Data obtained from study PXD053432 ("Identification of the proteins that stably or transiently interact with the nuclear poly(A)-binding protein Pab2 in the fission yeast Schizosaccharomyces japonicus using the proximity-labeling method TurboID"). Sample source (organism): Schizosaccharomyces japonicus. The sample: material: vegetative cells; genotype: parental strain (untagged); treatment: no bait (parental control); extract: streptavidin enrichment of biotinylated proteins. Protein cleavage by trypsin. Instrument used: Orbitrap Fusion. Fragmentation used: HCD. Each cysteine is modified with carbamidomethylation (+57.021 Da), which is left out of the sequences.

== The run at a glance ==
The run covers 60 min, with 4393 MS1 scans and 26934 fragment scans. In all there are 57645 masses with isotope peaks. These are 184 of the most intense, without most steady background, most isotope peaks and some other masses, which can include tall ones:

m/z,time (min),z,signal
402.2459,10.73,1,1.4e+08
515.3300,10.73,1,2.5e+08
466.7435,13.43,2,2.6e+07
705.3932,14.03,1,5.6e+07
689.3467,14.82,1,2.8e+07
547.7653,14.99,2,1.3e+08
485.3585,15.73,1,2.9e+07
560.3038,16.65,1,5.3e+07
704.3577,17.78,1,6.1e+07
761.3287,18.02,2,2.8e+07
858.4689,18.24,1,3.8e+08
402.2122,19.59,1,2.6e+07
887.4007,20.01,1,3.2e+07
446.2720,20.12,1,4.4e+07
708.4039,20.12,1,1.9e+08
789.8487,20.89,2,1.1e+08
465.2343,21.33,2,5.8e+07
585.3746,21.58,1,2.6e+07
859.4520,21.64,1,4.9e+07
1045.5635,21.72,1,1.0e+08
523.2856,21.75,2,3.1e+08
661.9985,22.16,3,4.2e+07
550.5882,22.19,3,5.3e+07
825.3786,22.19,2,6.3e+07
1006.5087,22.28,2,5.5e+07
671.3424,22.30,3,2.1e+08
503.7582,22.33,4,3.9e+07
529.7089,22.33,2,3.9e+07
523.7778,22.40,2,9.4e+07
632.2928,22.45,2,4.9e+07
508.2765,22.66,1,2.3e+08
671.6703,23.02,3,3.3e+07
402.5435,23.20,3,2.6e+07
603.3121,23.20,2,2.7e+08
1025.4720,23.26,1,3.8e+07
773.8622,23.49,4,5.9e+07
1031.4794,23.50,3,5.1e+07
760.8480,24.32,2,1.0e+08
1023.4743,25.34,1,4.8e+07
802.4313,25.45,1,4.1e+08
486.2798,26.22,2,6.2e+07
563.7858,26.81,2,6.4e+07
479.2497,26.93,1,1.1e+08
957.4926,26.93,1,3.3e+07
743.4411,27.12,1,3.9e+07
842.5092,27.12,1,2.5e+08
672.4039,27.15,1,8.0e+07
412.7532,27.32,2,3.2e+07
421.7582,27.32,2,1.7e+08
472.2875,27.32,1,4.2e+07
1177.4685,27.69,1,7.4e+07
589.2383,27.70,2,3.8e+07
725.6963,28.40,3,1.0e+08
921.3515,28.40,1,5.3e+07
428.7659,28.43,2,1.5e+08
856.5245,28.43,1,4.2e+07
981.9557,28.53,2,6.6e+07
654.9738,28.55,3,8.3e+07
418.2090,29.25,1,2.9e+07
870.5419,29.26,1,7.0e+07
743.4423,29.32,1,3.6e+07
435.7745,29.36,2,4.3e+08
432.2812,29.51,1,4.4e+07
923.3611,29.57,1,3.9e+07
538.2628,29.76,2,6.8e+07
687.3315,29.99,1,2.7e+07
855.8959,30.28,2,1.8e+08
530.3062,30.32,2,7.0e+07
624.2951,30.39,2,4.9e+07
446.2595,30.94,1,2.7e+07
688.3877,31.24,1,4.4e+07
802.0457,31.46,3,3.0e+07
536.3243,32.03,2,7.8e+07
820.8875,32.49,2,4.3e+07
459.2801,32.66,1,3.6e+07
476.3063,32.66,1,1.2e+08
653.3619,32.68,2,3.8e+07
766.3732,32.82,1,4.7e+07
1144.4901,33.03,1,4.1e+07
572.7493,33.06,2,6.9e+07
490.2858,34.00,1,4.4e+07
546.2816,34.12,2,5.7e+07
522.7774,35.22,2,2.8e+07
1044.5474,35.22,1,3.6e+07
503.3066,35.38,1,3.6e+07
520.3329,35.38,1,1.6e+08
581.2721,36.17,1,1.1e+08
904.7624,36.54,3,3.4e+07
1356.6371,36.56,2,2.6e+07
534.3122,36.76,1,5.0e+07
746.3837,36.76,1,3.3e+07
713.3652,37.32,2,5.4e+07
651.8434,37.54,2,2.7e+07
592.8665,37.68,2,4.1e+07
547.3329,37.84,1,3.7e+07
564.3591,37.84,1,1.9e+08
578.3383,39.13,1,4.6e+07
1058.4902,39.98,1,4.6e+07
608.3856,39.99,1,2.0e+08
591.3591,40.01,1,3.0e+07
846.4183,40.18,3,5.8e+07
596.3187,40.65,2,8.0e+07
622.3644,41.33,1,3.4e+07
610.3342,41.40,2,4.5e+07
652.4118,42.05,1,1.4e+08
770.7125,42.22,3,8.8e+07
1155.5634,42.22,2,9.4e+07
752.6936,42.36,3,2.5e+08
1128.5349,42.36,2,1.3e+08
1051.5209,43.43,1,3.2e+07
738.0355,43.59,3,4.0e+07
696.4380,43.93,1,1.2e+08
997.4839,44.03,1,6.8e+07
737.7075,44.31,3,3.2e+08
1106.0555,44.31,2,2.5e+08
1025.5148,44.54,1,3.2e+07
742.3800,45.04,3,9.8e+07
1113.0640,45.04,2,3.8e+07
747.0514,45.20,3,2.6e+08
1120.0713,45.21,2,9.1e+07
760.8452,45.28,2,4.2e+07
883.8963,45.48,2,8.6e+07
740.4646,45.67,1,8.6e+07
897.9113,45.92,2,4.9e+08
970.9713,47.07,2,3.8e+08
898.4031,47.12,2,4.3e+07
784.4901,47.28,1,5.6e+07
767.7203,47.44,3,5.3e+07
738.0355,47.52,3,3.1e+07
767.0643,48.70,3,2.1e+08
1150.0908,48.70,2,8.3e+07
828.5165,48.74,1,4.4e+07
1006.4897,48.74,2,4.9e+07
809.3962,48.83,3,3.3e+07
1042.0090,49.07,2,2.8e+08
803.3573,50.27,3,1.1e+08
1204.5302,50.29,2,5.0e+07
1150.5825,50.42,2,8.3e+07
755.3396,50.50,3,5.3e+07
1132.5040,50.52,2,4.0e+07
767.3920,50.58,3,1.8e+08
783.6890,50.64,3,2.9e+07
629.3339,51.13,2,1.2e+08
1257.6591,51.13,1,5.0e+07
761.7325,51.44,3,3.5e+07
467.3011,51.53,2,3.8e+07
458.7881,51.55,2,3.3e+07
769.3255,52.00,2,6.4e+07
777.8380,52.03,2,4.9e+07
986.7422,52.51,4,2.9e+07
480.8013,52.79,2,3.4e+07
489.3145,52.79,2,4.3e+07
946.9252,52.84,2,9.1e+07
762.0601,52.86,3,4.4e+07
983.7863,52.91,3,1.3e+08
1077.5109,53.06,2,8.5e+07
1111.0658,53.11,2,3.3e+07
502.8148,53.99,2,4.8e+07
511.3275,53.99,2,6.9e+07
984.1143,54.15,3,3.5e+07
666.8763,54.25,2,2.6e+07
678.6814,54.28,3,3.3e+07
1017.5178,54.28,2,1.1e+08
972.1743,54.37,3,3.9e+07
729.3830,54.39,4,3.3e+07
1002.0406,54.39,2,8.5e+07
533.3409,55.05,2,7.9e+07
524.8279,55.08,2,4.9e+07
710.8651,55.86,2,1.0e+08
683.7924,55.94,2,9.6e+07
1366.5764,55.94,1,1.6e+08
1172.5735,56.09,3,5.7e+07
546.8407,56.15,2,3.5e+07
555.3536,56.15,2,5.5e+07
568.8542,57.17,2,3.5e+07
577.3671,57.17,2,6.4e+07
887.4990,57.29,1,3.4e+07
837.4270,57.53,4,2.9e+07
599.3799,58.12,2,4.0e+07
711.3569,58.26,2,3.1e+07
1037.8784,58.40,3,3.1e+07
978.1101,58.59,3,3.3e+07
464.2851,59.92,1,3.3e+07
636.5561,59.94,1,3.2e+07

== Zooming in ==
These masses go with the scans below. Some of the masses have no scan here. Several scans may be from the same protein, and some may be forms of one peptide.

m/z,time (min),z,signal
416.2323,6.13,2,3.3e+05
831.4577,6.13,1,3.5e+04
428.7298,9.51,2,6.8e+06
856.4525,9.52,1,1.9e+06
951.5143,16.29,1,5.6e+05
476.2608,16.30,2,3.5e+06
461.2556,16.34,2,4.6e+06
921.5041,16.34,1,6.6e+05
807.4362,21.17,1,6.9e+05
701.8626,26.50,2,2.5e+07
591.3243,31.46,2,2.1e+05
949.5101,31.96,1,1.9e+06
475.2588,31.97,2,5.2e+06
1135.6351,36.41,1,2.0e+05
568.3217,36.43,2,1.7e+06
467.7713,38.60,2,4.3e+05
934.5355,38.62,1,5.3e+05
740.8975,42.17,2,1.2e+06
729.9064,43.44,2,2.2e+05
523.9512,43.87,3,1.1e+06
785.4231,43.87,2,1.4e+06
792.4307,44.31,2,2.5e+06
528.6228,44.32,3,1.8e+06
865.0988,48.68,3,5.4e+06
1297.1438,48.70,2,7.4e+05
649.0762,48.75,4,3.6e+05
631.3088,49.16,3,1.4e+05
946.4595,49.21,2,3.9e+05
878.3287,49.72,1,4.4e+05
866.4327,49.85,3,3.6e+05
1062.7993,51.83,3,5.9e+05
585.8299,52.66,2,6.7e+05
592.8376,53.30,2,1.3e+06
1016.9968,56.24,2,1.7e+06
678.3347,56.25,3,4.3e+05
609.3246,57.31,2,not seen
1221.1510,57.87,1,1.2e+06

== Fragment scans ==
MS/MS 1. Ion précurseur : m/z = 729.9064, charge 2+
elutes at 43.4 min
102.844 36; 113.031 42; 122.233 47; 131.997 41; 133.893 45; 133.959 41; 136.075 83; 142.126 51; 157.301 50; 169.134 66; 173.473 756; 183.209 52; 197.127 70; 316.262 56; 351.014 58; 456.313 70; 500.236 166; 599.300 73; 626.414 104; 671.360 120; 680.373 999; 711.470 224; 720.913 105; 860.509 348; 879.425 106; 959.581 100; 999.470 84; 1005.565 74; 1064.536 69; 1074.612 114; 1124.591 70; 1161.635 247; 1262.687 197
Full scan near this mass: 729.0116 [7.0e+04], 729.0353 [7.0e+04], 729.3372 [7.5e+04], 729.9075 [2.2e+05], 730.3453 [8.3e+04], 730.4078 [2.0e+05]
Identified fragments: 860.509 y8 | 959.581 y9 +V | 1074.612 y10 +D | 1161.635 y11 +S | 1262.687 y12 +T | 680.373 y13^2 +P | 197.127 b2 +VP | 500.236 b5 +TSD | 599.300 b6 +V | 671.360 y13-H2O^2 | 169.134 a2 | 720.913 precursor-H2O^2
Putative IDs: {"VPTSDVSVVDLTVK": "very likely, 90%"}
From: Glyceraldehyde-3-phosphate dehydrogenase (SJAG_06622, T0S0Y2)

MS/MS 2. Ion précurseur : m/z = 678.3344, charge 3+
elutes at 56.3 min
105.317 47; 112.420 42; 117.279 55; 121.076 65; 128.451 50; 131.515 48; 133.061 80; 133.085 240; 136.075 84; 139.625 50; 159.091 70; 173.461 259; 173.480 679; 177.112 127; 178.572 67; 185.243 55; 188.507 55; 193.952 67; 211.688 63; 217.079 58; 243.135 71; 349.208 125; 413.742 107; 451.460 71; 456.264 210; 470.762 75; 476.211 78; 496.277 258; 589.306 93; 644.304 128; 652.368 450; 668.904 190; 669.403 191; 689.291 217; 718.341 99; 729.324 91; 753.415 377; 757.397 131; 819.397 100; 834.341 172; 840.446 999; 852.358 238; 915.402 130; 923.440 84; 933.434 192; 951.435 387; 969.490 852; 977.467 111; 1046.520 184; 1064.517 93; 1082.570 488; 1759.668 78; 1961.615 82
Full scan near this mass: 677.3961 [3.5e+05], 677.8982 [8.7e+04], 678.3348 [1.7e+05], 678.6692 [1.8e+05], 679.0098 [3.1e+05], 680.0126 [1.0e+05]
Identified fragments: 349.208 y3 +TTK | 496.277 y4 +F | 652.368 y6 +GV | 753.415 y7 +T | 840.446 y8 +S | 969.490 y9 +E | 1082.570 y10 +I | 689.291 b7 | 852.358 b8 +Y | 834.341 b8-H2O | 243.135 internal-IE | 136.075 Imm-Y | 159.091 Imm-W
Putative IDs: {"WSTAGADYVIESTGVFTTK": "near certain, 99%"}
From: Glyceraldehyde-3-phosphate dehydrogenase (SJAG_06622, T0S0Y2)

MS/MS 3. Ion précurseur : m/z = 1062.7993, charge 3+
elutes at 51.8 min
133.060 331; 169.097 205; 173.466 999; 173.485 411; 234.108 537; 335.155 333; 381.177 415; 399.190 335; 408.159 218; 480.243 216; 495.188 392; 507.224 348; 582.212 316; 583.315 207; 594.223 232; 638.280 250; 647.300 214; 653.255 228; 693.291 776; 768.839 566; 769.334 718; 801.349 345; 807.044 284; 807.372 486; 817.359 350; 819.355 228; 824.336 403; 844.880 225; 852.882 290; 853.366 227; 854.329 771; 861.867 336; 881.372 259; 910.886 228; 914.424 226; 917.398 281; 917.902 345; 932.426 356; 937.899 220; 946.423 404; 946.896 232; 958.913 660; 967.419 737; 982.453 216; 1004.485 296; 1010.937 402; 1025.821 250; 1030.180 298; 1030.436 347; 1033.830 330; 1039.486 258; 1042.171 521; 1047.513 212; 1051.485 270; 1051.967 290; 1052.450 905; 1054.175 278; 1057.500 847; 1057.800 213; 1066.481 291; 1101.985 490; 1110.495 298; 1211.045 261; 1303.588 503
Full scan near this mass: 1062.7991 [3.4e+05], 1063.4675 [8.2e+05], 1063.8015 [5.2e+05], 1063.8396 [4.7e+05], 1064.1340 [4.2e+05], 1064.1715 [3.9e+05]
Identified fragments: 133.060 y1 +N | 234.108 y2 +T | 335.155 y3 +T | 495.188 y4 +C | 582.212 y5 +S | 653.255 y6 +A | 854.329 y8 +SN | 967.419 y9 +I | 1066.481 y10 +V | 594.223 b5 | 693.291 b6 +V | 824.336 b7 +M | 861.867 b15^2 | 1110.495 b20^2 | 817.359 b8-CH4SO | 1052.450 b19-NH3^2 | 1101.985 b20-NH3^2 | 399.190 internal-PAET | 408.159 internal-PM[+15.9949]Y | 507.224 internal-PM[+15.9949]YV
Putative IDs: {"DAPM[+15.9949]YVMGVNHTEFNPAETVISNASCTTN": "very likely, 90%"}
From: Glyceraldehyde-3-phosphate dehydrogenase (SJAG_06622, T0S0Y2)

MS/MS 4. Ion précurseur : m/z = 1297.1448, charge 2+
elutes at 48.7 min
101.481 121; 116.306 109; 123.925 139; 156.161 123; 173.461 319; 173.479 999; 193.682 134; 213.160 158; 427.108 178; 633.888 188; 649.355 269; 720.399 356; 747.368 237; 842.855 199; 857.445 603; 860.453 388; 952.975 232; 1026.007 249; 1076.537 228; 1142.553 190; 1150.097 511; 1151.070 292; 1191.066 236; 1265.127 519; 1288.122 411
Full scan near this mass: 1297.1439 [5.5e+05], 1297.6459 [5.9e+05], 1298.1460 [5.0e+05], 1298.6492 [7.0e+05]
Identified fragments: 649.355 y6 | 720.399 y7 +A | 857.445 y8 +H | 1026.007 y19^2 | 1076.537 y20^2 +T | 1191.066 y22^2 +ND | 213.160 b2 +VI | 747.368 b7 | 860.453 b8 +I | 1151.070 b22-H2O^2 | 1288.122 precursor-H2O^2
Putative IDs: {"VINDTFGIEEGLM[+15.9949]TTVHATTATQK": "very likely, 90%"}
From: Glyceraldehyde-3-phosphate dehydrogenase (SJAG_06622, T0S0Y2)

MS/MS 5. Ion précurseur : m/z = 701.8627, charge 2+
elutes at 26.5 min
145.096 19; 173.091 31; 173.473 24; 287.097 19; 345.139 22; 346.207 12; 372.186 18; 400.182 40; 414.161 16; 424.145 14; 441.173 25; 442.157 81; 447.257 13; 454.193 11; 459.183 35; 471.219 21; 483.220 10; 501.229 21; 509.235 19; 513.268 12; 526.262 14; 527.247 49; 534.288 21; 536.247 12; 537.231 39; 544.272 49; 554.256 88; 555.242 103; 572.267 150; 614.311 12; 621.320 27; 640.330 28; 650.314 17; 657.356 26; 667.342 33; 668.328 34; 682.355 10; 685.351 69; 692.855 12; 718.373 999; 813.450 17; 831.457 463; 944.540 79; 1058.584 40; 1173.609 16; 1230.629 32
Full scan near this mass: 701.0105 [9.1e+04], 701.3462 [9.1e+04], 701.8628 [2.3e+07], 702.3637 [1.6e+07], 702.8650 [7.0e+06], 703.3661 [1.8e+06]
Identified fragments: 346.207 y4 | 447.257 y5 +T | 534.288 y6 +S | 621.320 y7 +S | 718.373 y8 +P | 831.457 y9 +I | 944.540 y10 +I | 1058.584 y11 +N | 1173.609 y12 +D | 1230.629 y13 +G | 173.091 b2 +TA | 345.139 b4 +GD | 459.183 b5 +N | 572.267 b6 +I | 685.351 b7 +I | 813.450 y9-H2O | 441.173 b5-H2O | 442.157 b5-NH3 | 554.256 b6-H2O | 555.242 b6-NH3 | 667.342 b7-H2O | 668.328 b7-NH3 | 145.096 a2 | 544.272 a6 | 657.356 a7 | 692.855 precursor-H2O^2 | 287.097 internal-GDN | 400.182 internal-GDNI | 501.229 internal-PSSTGA
Putative IDs: {"TAGDNIIPSSTGAAK": "near certain, 99%"}
From: Glyceraldehyde-3-phosphate dehydrogenase (SJAG_06622, T0S0Y2)

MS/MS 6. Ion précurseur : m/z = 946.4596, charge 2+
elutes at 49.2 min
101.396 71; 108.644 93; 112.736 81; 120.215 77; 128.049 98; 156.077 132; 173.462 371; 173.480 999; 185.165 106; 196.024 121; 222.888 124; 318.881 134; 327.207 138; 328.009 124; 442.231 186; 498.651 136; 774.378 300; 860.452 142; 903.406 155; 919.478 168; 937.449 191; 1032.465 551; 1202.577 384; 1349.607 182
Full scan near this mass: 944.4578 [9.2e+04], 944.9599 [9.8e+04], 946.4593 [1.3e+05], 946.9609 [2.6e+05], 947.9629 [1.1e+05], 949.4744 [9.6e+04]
Identified fragments: 156.077 y1 +H | 774.378 y7 | 1032.465 y9 +EE | 1202.577 y11 +GI | 327.207 b3 +VIN | 442.231 b4 +D | 860.452 b8 | 185.165 a2 | 937.449 precursor-H2O^2
Putative IDs: {"VINDTFGIEEGLM[+15.9949]TTVH": "very likely, 90%"}
From: Glyceraldehyde-3-phosphate dehydrogenase (SJAG_06622, T0S0Y2)

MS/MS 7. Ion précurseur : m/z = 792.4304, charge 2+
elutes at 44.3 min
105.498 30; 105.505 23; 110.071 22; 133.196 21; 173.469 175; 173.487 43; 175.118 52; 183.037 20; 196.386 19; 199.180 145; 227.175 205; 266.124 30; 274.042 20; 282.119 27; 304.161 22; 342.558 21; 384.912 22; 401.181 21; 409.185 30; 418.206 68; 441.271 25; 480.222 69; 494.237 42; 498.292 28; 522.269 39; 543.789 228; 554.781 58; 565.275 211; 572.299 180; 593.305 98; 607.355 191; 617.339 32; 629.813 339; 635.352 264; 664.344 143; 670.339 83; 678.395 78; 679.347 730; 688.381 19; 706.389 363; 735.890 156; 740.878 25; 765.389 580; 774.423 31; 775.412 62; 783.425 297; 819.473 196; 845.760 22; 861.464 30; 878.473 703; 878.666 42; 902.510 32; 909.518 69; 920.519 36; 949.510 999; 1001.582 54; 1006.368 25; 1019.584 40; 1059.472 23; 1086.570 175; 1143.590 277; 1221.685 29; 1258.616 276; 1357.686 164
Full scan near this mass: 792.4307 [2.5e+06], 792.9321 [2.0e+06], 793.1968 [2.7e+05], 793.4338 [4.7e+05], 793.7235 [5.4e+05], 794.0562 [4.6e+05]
Identified fragments: 175.118 y1 +R | 304.161 y2 +E | 418.206 y3 +N | 565.275 y4 +F | 664.344 y5 +V | 765.389 y6 +T | 878.473 y7 +I | 949.510 y8 +A | 1086.570 y9 +H | 543.789 y9^2 | 1143.590 y10 +G | 572.299 y10^2 | 1258.616 y11 +D | 629.813 y11^2 | 1357.686 y12 +V | 679.347 y12^2 | 735.890 y13^2 +I | 227.175 b2 +LI | 441.271 b4 +VD | 498.292 b5 +G | 635.352 b6 +H | 706.389 b7 +A | 819.473 b8 +I | 920.519 b9 +T | 1019.584 b10 +V | 401.181 y3-NH3 | 670.339 y12-H2O^2 | 617.339 b6-H2O | 688.381 b7-H2O | 902.510 b9-H2O | 1001.582 b10-H2O | 199.180 a2 | 607.355 a6 | 678.395 a7 | 783.425 precursor-H2O^2 | 266.124 internal-GHA | 409.185 internal-VDGH | 110.071 Imm-H
Putative IDs: {"LIVDGHAITVFNER": "near certain, 99%"}
From: Glyceraldehyde-3-phosphate dehydrogenase (SJAG_06622, T0S0Y2)

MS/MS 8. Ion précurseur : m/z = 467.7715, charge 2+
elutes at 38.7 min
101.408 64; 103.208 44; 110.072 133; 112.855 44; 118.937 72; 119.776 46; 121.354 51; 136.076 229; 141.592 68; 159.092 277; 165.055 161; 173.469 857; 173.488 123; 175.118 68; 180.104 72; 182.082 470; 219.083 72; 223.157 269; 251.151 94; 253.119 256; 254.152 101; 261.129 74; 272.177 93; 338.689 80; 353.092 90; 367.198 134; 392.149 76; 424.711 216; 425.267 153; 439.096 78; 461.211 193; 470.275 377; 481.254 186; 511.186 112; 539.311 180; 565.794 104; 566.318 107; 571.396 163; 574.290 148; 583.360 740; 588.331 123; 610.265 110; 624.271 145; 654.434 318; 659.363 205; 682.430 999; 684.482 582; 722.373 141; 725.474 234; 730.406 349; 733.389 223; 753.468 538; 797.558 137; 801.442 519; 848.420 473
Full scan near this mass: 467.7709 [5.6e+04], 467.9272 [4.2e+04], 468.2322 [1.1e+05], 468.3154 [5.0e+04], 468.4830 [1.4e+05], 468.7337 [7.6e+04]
Identified fragments: 182.082 y1 +Y | 253.119 y2 +A | 470.275 b4 | 583.360 b5 +L | 682.430 b6 +V | 753.468 b7 +A | 654.434 a6 | 725.474 a7 | 136.076 Imm-Y
Putative IDs: {"RVVDLVAY": "very likely, 95%"}
From: a variant or close relative of Glyceraldehyde-3-phosphate dehydrogenase (SJAG_06622, T0S0Y2)

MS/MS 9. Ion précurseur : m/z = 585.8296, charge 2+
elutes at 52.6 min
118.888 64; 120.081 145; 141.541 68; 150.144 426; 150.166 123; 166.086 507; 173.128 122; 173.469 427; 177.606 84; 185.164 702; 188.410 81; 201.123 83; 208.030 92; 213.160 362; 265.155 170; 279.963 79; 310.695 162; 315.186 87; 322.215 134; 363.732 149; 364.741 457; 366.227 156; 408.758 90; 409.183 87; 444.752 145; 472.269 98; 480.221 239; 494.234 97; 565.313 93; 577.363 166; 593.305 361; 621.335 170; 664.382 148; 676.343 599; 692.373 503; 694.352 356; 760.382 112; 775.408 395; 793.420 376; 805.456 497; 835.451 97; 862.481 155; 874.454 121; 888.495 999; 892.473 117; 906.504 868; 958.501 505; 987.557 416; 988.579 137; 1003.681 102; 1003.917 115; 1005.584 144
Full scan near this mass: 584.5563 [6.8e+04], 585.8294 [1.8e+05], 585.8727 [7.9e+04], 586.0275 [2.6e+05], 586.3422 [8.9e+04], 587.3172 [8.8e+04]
Identified fragments: 166.086 y1 +F | 265.155 y2 +V | 958.501 y9 | 213.160 b2 +LV | 621.335 b6 | 692.373 b7 +A | 805.456 b8 +I | 906.504 b9 +T | 888.495 b9-H2O | 444.752 b9-H2O^2 | 987.557 b10-H2O | 185.164 a2 | 664.382 a7 | 173.128 internal-TV-CO | 201.123 internal-TV | 409.183 internal-VDGH | 120.081 Imm-F
Putative IDs: {"LVVDGHAITVF": "near certain, 99%"}
From: a variant or close relative of Glyceraldehyde-3-phosphate dehydrogenase (SJAG_06622, T0S0Y2)

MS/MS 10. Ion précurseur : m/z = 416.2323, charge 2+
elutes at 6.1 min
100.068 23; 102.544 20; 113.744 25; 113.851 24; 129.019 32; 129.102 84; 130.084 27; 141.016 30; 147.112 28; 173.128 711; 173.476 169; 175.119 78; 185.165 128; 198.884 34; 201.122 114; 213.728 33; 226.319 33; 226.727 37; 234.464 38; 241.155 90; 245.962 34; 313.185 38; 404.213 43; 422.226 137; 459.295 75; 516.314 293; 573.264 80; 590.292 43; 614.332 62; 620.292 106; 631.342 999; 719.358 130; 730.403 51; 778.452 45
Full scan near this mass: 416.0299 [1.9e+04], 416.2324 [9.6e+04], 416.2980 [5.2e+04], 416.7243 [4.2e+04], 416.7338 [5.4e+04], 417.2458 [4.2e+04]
Identified fragments: 147.112 y1 +K | 459.295 y4 +PSK | 516.314 y5 +G | 631.342 y6 +D | 730.403 y7 +V | 201.122 b2 +TV | 129.102 y1-H2O | 130.084 y1-NH3 | 173.128 a2 | 313.185 internal-PSK
Putative IDs: {"TVDGPSKK": "near certain, 99%"}
From: Glyceraldehyde-3-phosphate dehydrogenase (SJAG_06622, T0S0Y2)

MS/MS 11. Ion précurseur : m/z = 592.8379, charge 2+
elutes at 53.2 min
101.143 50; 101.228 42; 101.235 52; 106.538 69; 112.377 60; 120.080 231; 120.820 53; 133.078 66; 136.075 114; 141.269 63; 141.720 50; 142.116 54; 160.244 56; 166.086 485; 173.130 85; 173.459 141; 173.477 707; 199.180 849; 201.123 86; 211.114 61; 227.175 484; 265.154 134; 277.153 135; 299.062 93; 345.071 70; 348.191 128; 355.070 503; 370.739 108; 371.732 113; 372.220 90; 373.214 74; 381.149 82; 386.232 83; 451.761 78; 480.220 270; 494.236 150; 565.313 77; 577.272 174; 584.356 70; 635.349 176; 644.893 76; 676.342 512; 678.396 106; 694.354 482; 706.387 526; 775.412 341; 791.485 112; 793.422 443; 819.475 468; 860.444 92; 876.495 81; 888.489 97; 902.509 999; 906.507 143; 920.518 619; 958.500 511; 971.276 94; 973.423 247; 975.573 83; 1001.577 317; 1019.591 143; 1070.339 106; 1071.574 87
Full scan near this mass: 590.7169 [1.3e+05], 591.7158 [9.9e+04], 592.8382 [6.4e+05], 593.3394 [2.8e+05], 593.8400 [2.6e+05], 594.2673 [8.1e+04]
Compared with scan 7, the neutral mass is about 399.18 Da lighter. The peaks in common include scan 7's b2, b6, b7, b8, b9 and b10. Moved by the same mass: that scan's y4 to 166.086 (y1 here), y5 to 265.154 (y2 here), y12 to 958.500 (y9 here).
Identified fragments: 166.086 y1 +F | 265.154 y2 +V | 958.500 y9 | 1071.574 y10 +I | 227.175 b2 +LI | 635.349 b6 | 706.387 b7 +A | 819.475 b8 +I | 920.518 b9 +T | 1019.591 b10 +V | 348.191 y3-H2O | 902.509 b9-H2O | 451.761 b9-H2O^2 | 1001.577 b10-H2O | 199.180 a2 | 678.396 a7 | 173.130 internal-TV-CO | 201.123 internal-TV | 381.149 internal-DGHA | 120.080 Imm-F
Putative IDs: {"LIVDGHAITVF": "near certain, 99%"}
From: Glyceraldehyde-3-phosphate dehydrogenase (SJAG_06622, T0S0Y2)

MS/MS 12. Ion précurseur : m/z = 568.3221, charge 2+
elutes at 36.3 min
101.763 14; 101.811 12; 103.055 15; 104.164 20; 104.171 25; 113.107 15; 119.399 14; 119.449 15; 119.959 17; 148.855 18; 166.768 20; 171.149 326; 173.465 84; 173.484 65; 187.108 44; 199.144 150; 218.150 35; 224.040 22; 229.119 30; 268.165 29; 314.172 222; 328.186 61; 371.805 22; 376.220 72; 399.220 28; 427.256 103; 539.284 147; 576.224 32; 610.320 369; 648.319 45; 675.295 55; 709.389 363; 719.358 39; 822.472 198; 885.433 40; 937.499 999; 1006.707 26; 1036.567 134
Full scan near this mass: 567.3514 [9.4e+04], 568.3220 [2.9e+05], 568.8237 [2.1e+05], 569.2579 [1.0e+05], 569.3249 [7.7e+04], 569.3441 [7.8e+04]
Identified fragments: 218.150 y2 +AK | 376.220 y4 +SA | 539.284 y5 +Y | 610.320 y6 +A | 709.389 y7 +V | 822.472 y8 +L | 937.499 y9 +D | 1036.567 y10 +V | 199.144 b2 +VV | 314.172 b3 +D | 427.256 b4 +L | 171.149 a2 | 229.119 internal-DL | 328.186 internal-VDL
Putative IDs: {"VVDLVAYSAAK": "near certain, 99%"}
From: a variant or close relative of Glyceraldehyde-3-phosphate dehydrogenase (SJAG_06622, T0S0Y2)

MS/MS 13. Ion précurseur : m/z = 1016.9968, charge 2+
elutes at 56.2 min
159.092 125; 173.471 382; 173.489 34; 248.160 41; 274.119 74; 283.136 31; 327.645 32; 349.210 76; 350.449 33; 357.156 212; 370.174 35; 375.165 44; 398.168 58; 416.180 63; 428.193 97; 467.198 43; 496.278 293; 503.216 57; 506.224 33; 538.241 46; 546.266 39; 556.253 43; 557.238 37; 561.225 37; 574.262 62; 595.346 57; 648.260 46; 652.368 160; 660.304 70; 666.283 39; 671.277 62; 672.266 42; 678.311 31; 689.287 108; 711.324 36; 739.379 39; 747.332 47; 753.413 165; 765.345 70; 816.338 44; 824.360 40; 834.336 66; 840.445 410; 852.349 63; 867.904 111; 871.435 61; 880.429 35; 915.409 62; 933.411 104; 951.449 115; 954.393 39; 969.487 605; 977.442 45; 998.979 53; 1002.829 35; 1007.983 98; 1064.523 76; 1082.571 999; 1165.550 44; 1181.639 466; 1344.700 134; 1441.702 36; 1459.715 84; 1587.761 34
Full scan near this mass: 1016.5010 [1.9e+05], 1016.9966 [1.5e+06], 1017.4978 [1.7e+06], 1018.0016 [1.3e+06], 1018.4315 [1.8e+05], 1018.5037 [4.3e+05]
The same neutral mass as scan 2, at another charge and at about the same time. Recurring here: scan 2's b8, y3, y4, y6, y7, y8, y9 and y10.
Identified fragments: 248.160 y2 +TK | 349.210 y3 +T | 496.278 y4 +F | 595.346 y5 +V | 652.368 y6 +G | 753.413 y7 +T | 840.445 y8 +S | 969.487 y9 +E | 1082.571 y10 +I | 1181.639 y11 +V | 1344.700 y12 +Y | 1459.715 y13 +D | 880.429 y17^2 | 274.119 b2 +WS | 375.165 b3 +T | 574.262 b6 +AGA | 689.287 b7 +D | 852.349 b8 +Y | 1441.702 y13-H2O | 871.435 y17-H2O^2 | 357.156 b3-H2O | 428.193 b4-H2O | 556.253 b6-H2O | 671.277 b7-H2O | 834.336 b8-H2O | 933.411 b9-H2O | 546.266 a6 | 824.360 a8 | 1007.983 precursor-H2O^2 | 159.092 Imm-W
Putative IDs: {"WSTAGADYVIESTGVFTTK": "near certain, 98%"}
From: Glyceraldehyde-3-phosphate dehydrogenase (SJAG_06622, T0S0Y2)

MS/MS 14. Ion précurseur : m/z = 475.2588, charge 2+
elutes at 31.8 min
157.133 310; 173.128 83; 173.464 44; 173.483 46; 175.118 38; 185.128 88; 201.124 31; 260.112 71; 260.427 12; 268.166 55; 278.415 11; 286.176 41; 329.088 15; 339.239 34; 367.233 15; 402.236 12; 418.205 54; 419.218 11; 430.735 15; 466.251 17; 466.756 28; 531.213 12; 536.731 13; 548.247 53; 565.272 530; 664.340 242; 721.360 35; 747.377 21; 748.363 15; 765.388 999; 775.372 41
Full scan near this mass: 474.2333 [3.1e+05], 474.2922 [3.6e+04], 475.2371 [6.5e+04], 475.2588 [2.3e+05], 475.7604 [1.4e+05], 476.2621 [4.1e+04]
Against scan 7, this peptide measures about 634.34 Da lighter. The peaks in common include that scan's y1, y3, y4, y5 and y6. Moved by the same mass: that scan's b8 to 185.128 (b2 here), b9 to 286.176 (b3 here).
Identified fragments: 175.118 y1 +R | 418.205 y3 +NE | 565.272 y4 +F | 664.340 y5 +V | 765.388 y6 +T | 185.128 b2 +AI | 286.176 b3 +T | 548.247 y4-NH3 | 747.377 y6-H2O | 748.363 y6-NH3 | 430.735 y7-H2O^2 | 268.166 b3-H2O | 367.233 b4-H2O | 157.133 a2 | 466.251 precursor-H2O^2 | 173.128 internal-TV-CO | 201.124 internal-TV
Putative IDs: {"AITVFNER": "near certain, 99%"}
From: Glyceraldehyde-3-phosphate dehydrogenase (SJAG_06622, T0S0Y2)

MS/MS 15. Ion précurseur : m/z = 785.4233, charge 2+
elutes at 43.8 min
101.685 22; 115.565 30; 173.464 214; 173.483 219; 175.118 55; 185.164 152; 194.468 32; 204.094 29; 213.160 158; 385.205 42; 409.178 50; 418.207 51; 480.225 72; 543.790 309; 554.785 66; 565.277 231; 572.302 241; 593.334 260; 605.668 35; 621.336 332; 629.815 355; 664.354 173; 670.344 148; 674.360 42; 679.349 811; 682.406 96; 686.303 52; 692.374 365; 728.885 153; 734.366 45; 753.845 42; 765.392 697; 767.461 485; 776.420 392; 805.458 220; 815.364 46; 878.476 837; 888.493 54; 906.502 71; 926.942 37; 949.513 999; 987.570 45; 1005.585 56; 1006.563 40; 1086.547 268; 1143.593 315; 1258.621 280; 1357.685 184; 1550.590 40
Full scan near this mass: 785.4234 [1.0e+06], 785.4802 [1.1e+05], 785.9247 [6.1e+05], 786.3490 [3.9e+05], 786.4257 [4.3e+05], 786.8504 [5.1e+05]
Against scan 9, this peptide measures about 399.19 Da heavier. Recurring here: scan 9's b2, b6, b7, b8 and b9. Moved by the same mass: that scan's y1 to 565.277 (y4 here), y9 to 1357.685 (y12 here).
Identified fragments: 175.118 y1 +R | 418.207 y3 +NE | 565.277 y4 +F | 765.392 y6 +TV | 878.476 y7 +I | 949.513 y8 +A | 543.790 y9^2 +H | 1143.593 y10 +G | 572.302 y10^2 | 1258.621 y11 +D | 629.815 y11^2 | 1357.685 y12 +V | 679.349 y12^2 | 728.885 y13^2 +V | 213.160 b2 +LV | 621.336 b6 | 692.374 b7 +A | 805.458 b8 +I | 906.502 b9 +T | 1005.585 b10 +V | 670.344 y12-H2O^2 | 674.360 b7-H2O | 888.493 b9-H2O | 987.570 b10-H2O | 185.164 a2 | 776.420 precursor-H2O^2
Putative IDs: {"LVVDGHAITVFNER": "near certain, 99%"}
From: a variant or close relative of Glyceraldehyde-3-phosphate dehydrogenase (SJAG_06622, T0S0Y2)

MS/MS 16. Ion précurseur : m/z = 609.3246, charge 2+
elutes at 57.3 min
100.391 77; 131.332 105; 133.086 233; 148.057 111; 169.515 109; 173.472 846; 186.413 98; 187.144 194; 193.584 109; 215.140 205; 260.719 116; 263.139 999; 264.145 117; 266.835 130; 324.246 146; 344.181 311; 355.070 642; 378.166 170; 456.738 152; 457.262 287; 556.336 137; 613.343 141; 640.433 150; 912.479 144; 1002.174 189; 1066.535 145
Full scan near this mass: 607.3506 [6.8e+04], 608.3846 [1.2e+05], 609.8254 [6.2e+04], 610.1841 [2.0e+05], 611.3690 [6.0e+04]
Identified fragments: 263.139 y2 +PF | 378.166 y3 +D | 215.140 b2 +TI | 344.181 b3 +E | 457.262 b4 +I | 556.336 b5 +V | 187.144 a2
Putative IDs: {"TIEIVAVNDPF": "near certain, 99%"}
From: a variant or close relative of Glyceraldehyde-3-phosphate dehydrogenase (SJAG_06622, T0S0Y2)

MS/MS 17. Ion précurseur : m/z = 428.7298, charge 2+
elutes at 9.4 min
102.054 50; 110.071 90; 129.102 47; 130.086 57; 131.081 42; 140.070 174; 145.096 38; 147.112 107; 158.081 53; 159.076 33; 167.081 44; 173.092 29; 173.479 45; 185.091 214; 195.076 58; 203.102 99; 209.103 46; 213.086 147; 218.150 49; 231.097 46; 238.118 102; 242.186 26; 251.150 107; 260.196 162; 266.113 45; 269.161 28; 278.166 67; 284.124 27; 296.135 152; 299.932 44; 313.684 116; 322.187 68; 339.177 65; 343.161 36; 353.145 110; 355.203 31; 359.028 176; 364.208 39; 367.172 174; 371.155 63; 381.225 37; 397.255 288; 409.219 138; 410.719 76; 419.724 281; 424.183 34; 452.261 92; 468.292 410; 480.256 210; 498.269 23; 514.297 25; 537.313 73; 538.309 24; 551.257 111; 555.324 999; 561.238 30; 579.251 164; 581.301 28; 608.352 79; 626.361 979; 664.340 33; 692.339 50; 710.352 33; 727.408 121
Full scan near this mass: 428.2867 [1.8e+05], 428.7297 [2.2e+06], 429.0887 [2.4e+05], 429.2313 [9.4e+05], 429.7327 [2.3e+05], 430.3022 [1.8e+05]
Identified fragments: 147.112 y1 +K | 260.196 y2 +L | 397.255 y3 +H | 468.292 y4 +A | 555.324 y5 +S | 278.166 y5^2 | 626.361 y6 +A | 313.684 y6^2 | 727.408 y7 +T | 364.208 y7^2 | 231.097 b2 +ET | 710.352 b7 | 129.102 y1-H2O | 130.086 y1-NH3 | 242.186 y2-H2O | 537.313 y5-H2O | 269.161 y5-H2O^2 | 608.352 y6-H2O | 355.203 y7-H2O^2 | 213.086 b2-H2O | 284.124 b3-H2O | 371.155 b4-H2O | 579.251 b6-H2O | 692.339 b7-H2O | 102.054 a1 | 203.102 a2 | 419.724 precursor-H2O^2 | 131.081 internal-AS-CO | 145.096 internal-TA-CO | 159.076 internal-AS | 173.092 internal-TA | 209.103 internal-AH | 251.150 internal-HL | 296.135 internal-SAH | 322.187 internal-AHL | 367.172 internal-ASAH | 409.219 internal-SAHL | 110.071 Imm-H
Putative IDs: {"ETASAHLK": "near certain, 99%"}
From: Glyceraldehyde-3-phosphate dehydrogenase (SJAG_06622, T0S0Y2)

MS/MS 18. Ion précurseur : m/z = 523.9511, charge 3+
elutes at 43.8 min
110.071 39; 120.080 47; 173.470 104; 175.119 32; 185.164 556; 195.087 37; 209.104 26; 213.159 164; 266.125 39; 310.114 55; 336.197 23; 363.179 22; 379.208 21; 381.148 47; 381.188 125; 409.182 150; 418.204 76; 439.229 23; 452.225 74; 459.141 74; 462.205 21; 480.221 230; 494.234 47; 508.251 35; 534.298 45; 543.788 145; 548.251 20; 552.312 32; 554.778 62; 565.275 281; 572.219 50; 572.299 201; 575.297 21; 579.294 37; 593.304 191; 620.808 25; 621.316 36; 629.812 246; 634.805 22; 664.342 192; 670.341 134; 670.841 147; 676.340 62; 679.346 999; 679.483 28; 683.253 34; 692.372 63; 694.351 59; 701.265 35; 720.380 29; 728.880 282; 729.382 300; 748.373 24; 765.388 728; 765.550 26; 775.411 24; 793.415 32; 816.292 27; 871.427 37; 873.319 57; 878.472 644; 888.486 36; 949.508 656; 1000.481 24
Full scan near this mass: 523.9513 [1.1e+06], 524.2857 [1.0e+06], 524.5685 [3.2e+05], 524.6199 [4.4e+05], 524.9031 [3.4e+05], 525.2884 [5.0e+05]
Same neutral mass as scan 15, at another charge and at about the same time. Recurring here: scan 15's y6, y7, y8, y9^2, y10^2, y11^2, y12^2 and y13^2.
Identified fragments: 175.119 y1 +R | 418.204 y3 +NE | 565.275 y4 +F | 664.342 y5 +V | 765.388 y6 +T | 878.472 y7 +I | 949.508 y8 +A | 543.788 y9^2 +H | 572.299 y10^2 +G | 629.812 y11^2 +D | 679.346 y12^2 +V | 728.880 y13^2 +V | 213.159 b2 +LV | 692.372 b7 | 548.251 y4-NH3 | 620.808 y11-H2O^2 | 670.341 y12-H2O^2 | 888.486 b9-H2O | 185.164 a2 | 195.087 internal-GH | 209.104 internal-HA | 266.125 internal-GHA | 310.114 internal-DGH | 379.208 internal-GHAI | 409.182 internal-VDGH | 110.071 Imm-H | 120.080 Imm-F | 670.841 y12-H2O^2+i | 729.382 y13^2+i
Putative IDs: {"LVVDGHAITVFNER": "near certain, 99%"}
From: a variant or close relative of Glyceraldehyde-3-phosphate dehydrogenase (SJAG_06622, T0S0Y2)

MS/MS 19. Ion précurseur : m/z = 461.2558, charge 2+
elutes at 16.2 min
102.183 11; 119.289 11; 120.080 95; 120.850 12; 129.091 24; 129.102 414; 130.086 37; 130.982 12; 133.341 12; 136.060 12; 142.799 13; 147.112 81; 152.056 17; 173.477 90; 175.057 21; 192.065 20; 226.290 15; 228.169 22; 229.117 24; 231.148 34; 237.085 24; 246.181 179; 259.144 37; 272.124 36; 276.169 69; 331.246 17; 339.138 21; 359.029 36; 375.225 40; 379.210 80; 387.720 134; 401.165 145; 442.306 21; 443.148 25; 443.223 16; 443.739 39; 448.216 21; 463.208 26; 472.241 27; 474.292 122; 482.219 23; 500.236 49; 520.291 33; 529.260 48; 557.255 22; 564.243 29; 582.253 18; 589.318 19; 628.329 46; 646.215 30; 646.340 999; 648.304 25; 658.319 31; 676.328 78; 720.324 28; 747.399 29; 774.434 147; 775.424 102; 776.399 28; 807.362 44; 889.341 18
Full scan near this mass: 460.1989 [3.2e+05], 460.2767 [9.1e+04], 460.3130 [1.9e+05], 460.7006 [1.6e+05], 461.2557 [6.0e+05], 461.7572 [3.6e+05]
Identified fragments: 147.112 y1 +K | 246.181 y2 +V | 375.225 y3 +E | 474.292 y4 +V | 589.318 y5 +D | 646.340 y6 +G | 774.434 y7 +K | 387.720 y7^2 | 276.169 b2 +FK | 448.216 b4 +GD | 676.328 b6 +VE | 129.102 y1-H2O | 130.086 y1-NH3 | 228.169 y2-H2O | 628.329 y6-H2O | 379.210 y7-NH3^2 | 259.144 b2-NH3 | 658.319 b6-H2O | 229.117 internal-VE | 272.124 internal-GDV | 401.165 internal-GDVE | 120.080 Imm-F
Putative IDs: {"FKGDVEVK": "near certain, 99%"}
From: Glyceraldehyde-3-phosphate dehydrogenase (SJAG_06622, T0S0Y2)

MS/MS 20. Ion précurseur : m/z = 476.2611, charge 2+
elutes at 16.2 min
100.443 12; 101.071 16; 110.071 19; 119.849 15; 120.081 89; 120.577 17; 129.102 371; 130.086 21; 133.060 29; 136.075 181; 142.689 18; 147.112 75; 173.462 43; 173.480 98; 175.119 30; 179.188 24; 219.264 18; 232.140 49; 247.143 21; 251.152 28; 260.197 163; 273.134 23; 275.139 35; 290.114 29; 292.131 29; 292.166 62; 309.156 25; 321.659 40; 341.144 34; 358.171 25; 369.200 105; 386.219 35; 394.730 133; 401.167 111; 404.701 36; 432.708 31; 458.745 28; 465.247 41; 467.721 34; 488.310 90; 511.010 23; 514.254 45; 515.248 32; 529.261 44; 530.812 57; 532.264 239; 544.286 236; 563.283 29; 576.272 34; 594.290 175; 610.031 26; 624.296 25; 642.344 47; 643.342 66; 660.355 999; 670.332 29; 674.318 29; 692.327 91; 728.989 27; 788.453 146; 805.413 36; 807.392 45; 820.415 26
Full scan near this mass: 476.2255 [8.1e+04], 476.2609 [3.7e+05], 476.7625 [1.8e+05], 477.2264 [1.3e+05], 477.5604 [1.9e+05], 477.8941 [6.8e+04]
Identified fragments: 147.112 y1 +K | 260.197 y2 +I | 488.310 y4 +VE | 660.355 y6 +GD | 788.453 y7 +K | 394.730 y7^2 | 292.166 b2 +YK | 563.283 b5 +GDV | 692.327 b6 +E | 805.413 b7 +I | 129.102 y1-H2O | 130.086 y1-NH3 | 642.344 y6-H2O | 386.219 y7-NH3^2 | 275.139 b2-NH3 | 674.318 b6-H2O | 401.167 internal-GDVE | 136.075 Imm-Y
Putative IDs: {"YKGDVEIK": "near certain, 99%"}
From: a variant or close relative of Glyceraldehyde-3-phosphate dehydrogenase (SJAG_06622, T0S0Y2)

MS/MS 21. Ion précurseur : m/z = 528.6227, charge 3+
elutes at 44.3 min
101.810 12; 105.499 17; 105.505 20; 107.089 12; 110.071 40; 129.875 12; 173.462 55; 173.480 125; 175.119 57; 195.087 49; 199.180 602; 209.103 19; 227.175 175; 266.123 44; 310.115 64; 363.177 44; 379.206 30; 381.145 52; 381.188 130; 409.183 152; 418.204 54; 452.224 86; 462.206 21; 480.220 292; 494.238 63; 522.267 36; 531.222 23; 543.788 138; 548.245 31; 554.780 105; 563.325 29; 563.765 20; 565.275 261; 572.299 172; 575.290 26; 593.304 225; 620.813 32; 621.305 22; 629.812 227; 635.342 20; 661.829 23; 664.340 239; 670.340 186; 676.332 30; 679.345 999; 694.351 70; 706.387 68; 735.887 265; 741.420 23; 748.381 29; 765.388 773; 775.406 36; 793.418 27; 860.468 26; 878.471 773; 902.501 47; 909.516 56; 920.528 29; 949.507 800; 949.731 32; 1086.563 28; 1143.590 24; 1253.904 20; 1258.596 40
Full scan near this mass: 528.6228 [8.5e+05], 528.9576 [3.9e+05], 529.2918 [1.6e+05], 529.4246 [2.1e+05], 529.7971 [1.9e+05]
The same neutral mass as scan 7, in a different charge state and at about the same time. The peaks in common include that scan's y8, y9, y9^2, y10, y10^2, y11^2, y12^2 and y13^2.
Identified fragments: 175.119 y1 +R | 418.204 y3 +NE | 565.275 y4 +F | 664.340 y5 +V | 765.388 y6 +T | 878.471 y7 +I | 949.507 y8 +A | 1086.563 y9 +H | 543.788 y9^2 | 1143.590 y10 +G | 572.299 y10^2 | 629.812 y11^2 +D | 679.345 y12^2 +V | 735.887 y13^2 +I | 227.175 b2 +LI | 706.387 b7 | 548.245 y4-NH3 | 860.468 y7-H2O | 620.813 y11-H2O^2 | 670.340 y12-H2O^2 | 902.501 b9-H2O | 199.180 a2 | 195.087 internal-GH | 209.103 internal-HA | 266.123 internal-GHA | 310.115 internal-DGH | 379.206 internal-GHAI | 409.183 internal-VDGH | 110.071 Imm-H
Putative IDs: {"LIVDGHAITVFNER": "near certain, 99%"}
From: Glyceraldehyde-3-phosphate dehydrogenase (SJAG_06622, T0S0Y2)

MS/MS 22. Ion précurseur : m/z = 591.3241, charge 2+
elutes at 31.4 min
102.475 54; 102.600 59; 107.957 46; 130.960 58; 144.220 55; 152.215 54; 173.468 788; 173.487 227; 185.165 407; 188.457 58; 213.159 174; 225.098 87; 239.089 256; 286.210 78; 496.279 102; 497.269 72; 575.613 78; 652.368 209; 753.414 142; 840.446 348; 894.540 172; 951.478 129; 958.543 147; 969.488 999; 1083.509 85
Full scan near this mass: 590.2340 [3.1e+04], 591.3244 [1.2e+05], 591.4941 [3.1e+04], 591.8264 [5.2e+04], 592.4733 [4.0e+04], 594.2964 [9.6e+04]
Relative to scan 13, the neutral mass is about 851.35 Da lighter. Recurring here: scan 13's y4, y6, y7, y8 and y9.
Identified fragments: 496.279 y4 | 652.368 y6 +GV | 753.414 y7 +T | 840.446 y8 +S | 969.488 y9 +E | 213.159 b2 +VI | 951.478 y9-H2O | 185.165 a2
Putative IDs: {"VIESTGVFTTK": "near certain, 99%"}
From: Glyceraldehyde-3-phosphate dehydrogenase (SJAG_06622, T0S0Y2)

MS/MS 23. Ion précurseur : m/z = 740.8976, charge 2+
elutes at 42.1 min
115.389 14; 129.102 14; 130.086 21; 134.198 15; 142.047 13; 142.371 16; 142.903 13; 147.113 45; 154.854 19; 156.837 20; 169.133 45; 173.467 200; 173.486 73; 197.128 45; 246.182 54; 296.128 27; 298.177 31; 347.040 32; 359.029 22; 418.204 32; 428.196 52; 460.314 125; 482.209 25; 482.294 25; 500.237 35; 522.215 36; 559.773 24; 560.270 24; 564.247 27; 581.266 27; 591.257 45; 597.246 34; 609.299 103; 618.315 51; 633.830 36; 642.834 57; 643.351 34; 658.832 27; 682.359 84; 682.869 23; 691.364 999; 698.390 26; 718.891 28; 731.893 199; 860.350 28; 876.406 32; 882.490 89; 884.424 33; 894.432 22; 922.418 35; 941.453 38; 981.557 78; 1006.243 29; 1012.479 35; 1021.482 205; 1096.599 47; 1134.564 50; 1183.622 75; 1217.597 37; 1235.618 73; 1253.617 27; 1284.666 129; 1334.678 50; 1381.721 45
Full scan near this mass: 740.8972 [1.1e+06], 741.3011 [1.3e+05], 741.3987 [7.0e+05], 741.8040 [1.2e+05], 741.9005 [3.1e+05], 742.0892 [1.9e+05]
Relative to scan 1, the neutral mass is about 21.98 Da heavier. Recurring here: that scan's b2 and b5. Shifted by that mass: scan 1's y8 to 882.490, y9 to 981.557, y10 to 1096.599, y11 to 1183.622, y12 to 1284.666.
Identified fragments: 147.113 y1 +K | 246.182 y2 +V | 460.314 y4 +LT | 882.490 y8 | 981.557 y9 +V | 1096.599 y10 +D | 1183.622 y11 +S | 1284.666 y12 +T | 642.834 y12^2 | 1381.721 y13 +P | 691.364 y13^2 | 197.128 b2 +VP | 298.177 b3 +T | 500.237 b5 +SD | 1021.482 b10 | 1134.564 b11 +L | 1235.618 b12 +T | 1334.678 b13 +V | 129.102 y1-H2O | 130.086 y1-NH3 | 633.830 y12-H2O^2 | 682.359 y13-H2O^2 | 1217.597 b12-H2O | 169.133 a2 | 731.893 precursor-H2O^2
Putative IDs: {"VPTSDVSVVDLTVK and a sodium ion in place of a proton (+21.982 Da), position not fixed by the fragments": "very likely, 90%"}
From: Glyceraldehyde-3-phosphate dehydrogenase (SJAG_06622, T0S0Y2)

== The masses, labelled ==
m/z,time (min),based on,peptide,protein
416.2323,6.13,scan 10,TVDGPSKK,Glyceraldehyde-3-phosphate dehydrogenase (T0S0Y2)
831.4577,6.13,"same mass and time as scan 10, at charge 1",TVDGPSKK,Glyceraldehyde-3-phosphate dehydrogenase (T0S0Y2)
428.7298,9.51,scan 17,ETASAHLK,Glyceraldehyde-3-phosphate dehydrogenase (T0S0Y2)
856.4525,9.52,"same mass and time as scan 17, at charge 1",ETASAHLK,Glyceraldehyde-3-phosphate dehydrogenase (T0S0Y2)
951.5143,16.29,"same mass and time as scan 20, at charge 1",YKGDVEIK,a variant or close relative of Glyceraldehyde-3-phosphate dehydrogenase (T0S0Y2)
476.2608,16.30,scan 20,YKGDVEIK,a variant or close relative of Glyceraldehyde-3-phosphate dehydrogenase (T0S0Y2)
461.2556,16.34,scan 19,FKGDVEVK,Glyceraldehyde-3-phosphate dehydrogenase (T0S0Y2)
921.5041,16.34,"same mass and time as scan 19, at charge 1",FKGDVEVK,Glyceraldehyde-3-phosphate dehydrogenase (T0S0Y2)
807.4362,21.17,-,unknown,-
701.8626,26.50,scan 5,TAGDNIIPSSTGAAK,Glyceraldehyde-3-phosphate dehydrogenase (T0S0Y2)
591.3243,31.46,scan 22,VIESTGVFTTK,Glyceraldehyde-3-phosphate dehydrogenase (T0S0Y2)
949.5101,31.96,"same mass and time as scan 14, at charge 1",AITVFNER,Glyceraldehyde-3-phosphate dehydrogenase (T0S0Y2)
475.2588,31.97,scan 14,AITVFNER,Glyceraldehyde-3-phosphate dehydrogenase (T0S0Y2)
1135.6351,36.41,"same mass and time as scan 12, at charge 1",VVDLVAYSAAK,a variant or close relative of Glyceraldehyde-3-phosphate dehydrogenase (T0S0Y2)
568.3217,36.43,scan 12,VVDLVAYSAAK,a variant or close relative of Glyceraldehyde-3-phosphate dehydrogenase (T0S0Y2)
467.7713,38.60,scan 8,RVVDLVAY,a variant or close relative of Glyceraldehyde-3-phosphate dehydrogenase (T0S0Y2)
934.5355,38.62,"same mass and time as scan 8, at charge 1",RVVDLVAY,a variant or close relative of Glyceraldehyde-3-phosphate dehydrogenase (T0S0Y2)
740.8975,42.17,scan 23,VPTSDVSVVDLTVK + a sodium ion in place of a proton (+21.982 Da) (site open),Glyceraldehyde-3-phosphate dehydrogenase (T0S0Y2)
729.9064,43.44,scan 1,VPTSDVSVVDLTVK,Glyceraldehyde-3-phosphate dehydrogenase (T0S0Y2)
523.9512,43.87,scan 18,LVVDGHAITVFNER,a variant or close relative of Glyceraldehyde-3-phosphate dehydrogenase (T0S0Y2)
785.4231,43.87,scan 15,LVVDGHAITVFNER,a variant or close relative of Glyceraldehyde-3-phosphate dehydrogenase (T0S0Y2)
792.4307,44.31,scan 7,LIVDGHAITVFNER,Glyceraldehyde-3-phosphate dehydrogenase (T0S0Y2)
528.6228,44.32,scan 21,LIVDGHAITVFNER,Glyceraldehyde-3-phosphate dehydrogenase (T0S0Y2)
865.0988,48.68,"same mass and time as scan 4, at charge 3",VINDTFGIEEGLM[+15.9949]TTVHATTATQK,Glyceraldehyde-3-phosphate dehydrogenase (T0S0Y2)
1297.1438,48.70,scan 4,VINDTFGIEEGLM[+15.9949]TTVHATTATQK,Glyceraldehyde-3-phosphate dehydrogenase (T0S0Y2)
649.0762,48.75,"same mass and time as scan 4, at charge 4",VINDTFGIEEGLM[+15.9949]TTVHATTATQK,Glyceraldehyde-3-phosphate dehydrogenase (T0S0Y2)
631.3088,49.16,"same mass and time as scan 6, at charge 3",VINDTFGIEEGLM[+15.9949]TTVH,Glyceraldehyde-3-phosphate dehydrogenase (T0S0Y2)
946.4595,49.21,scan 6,VINDTFGIEEGLM[+15.9949]TTVH,Glyceraldehyde-3-phosphate dehydrogenase (T0S0Y2)
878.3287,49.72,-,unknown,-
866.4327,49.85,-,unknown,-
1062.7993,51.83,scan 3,DAPM[+15.9949]YVMGVNHTEFNPAETVISNASCTTN,Glyceraldehyde-3-phosphate dehydrogenase (T0S0Y2)
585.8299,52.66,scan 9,LVVDGHAITVF,a variant or close relative of Glyceraldehyde-3-phosphate dehydrogenase (T0S0Y2)
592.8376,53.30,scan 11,LIVDGHAITVF,Glyceraldehyde-3-phosphate dehydrogenase (T0S0Y2)
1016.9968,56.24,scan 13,WSTAGADYVIESTGVFTTK,Glyceraldehyde-3-phosphate dehydrogenase (T0S0Y2)
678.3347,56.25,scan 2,WSTAGADYVIESTGVFTTK,Glyceraldehyde-3-phosphate dehydrogenase (T0S0Y2)
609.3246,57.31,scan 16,TIEIVAVNDPF,a variant or close relative of Glyceraldehyde-3-phosphate dehydrogenase (T0S0Y2)
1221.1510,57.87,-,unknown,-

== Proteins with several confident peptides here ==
- Scans 1, 2, 3, 4, 5, 6, 7, 8, 9, 10, 11, 12, 13, 14, 15, 16, 17, 18, 19, 20, 21, 22 and 23: 19 peptides of Glyceraldehyde-3-phosphate dehydrogenase (SJAG_06622, T0S0Y2) or of its close relatives.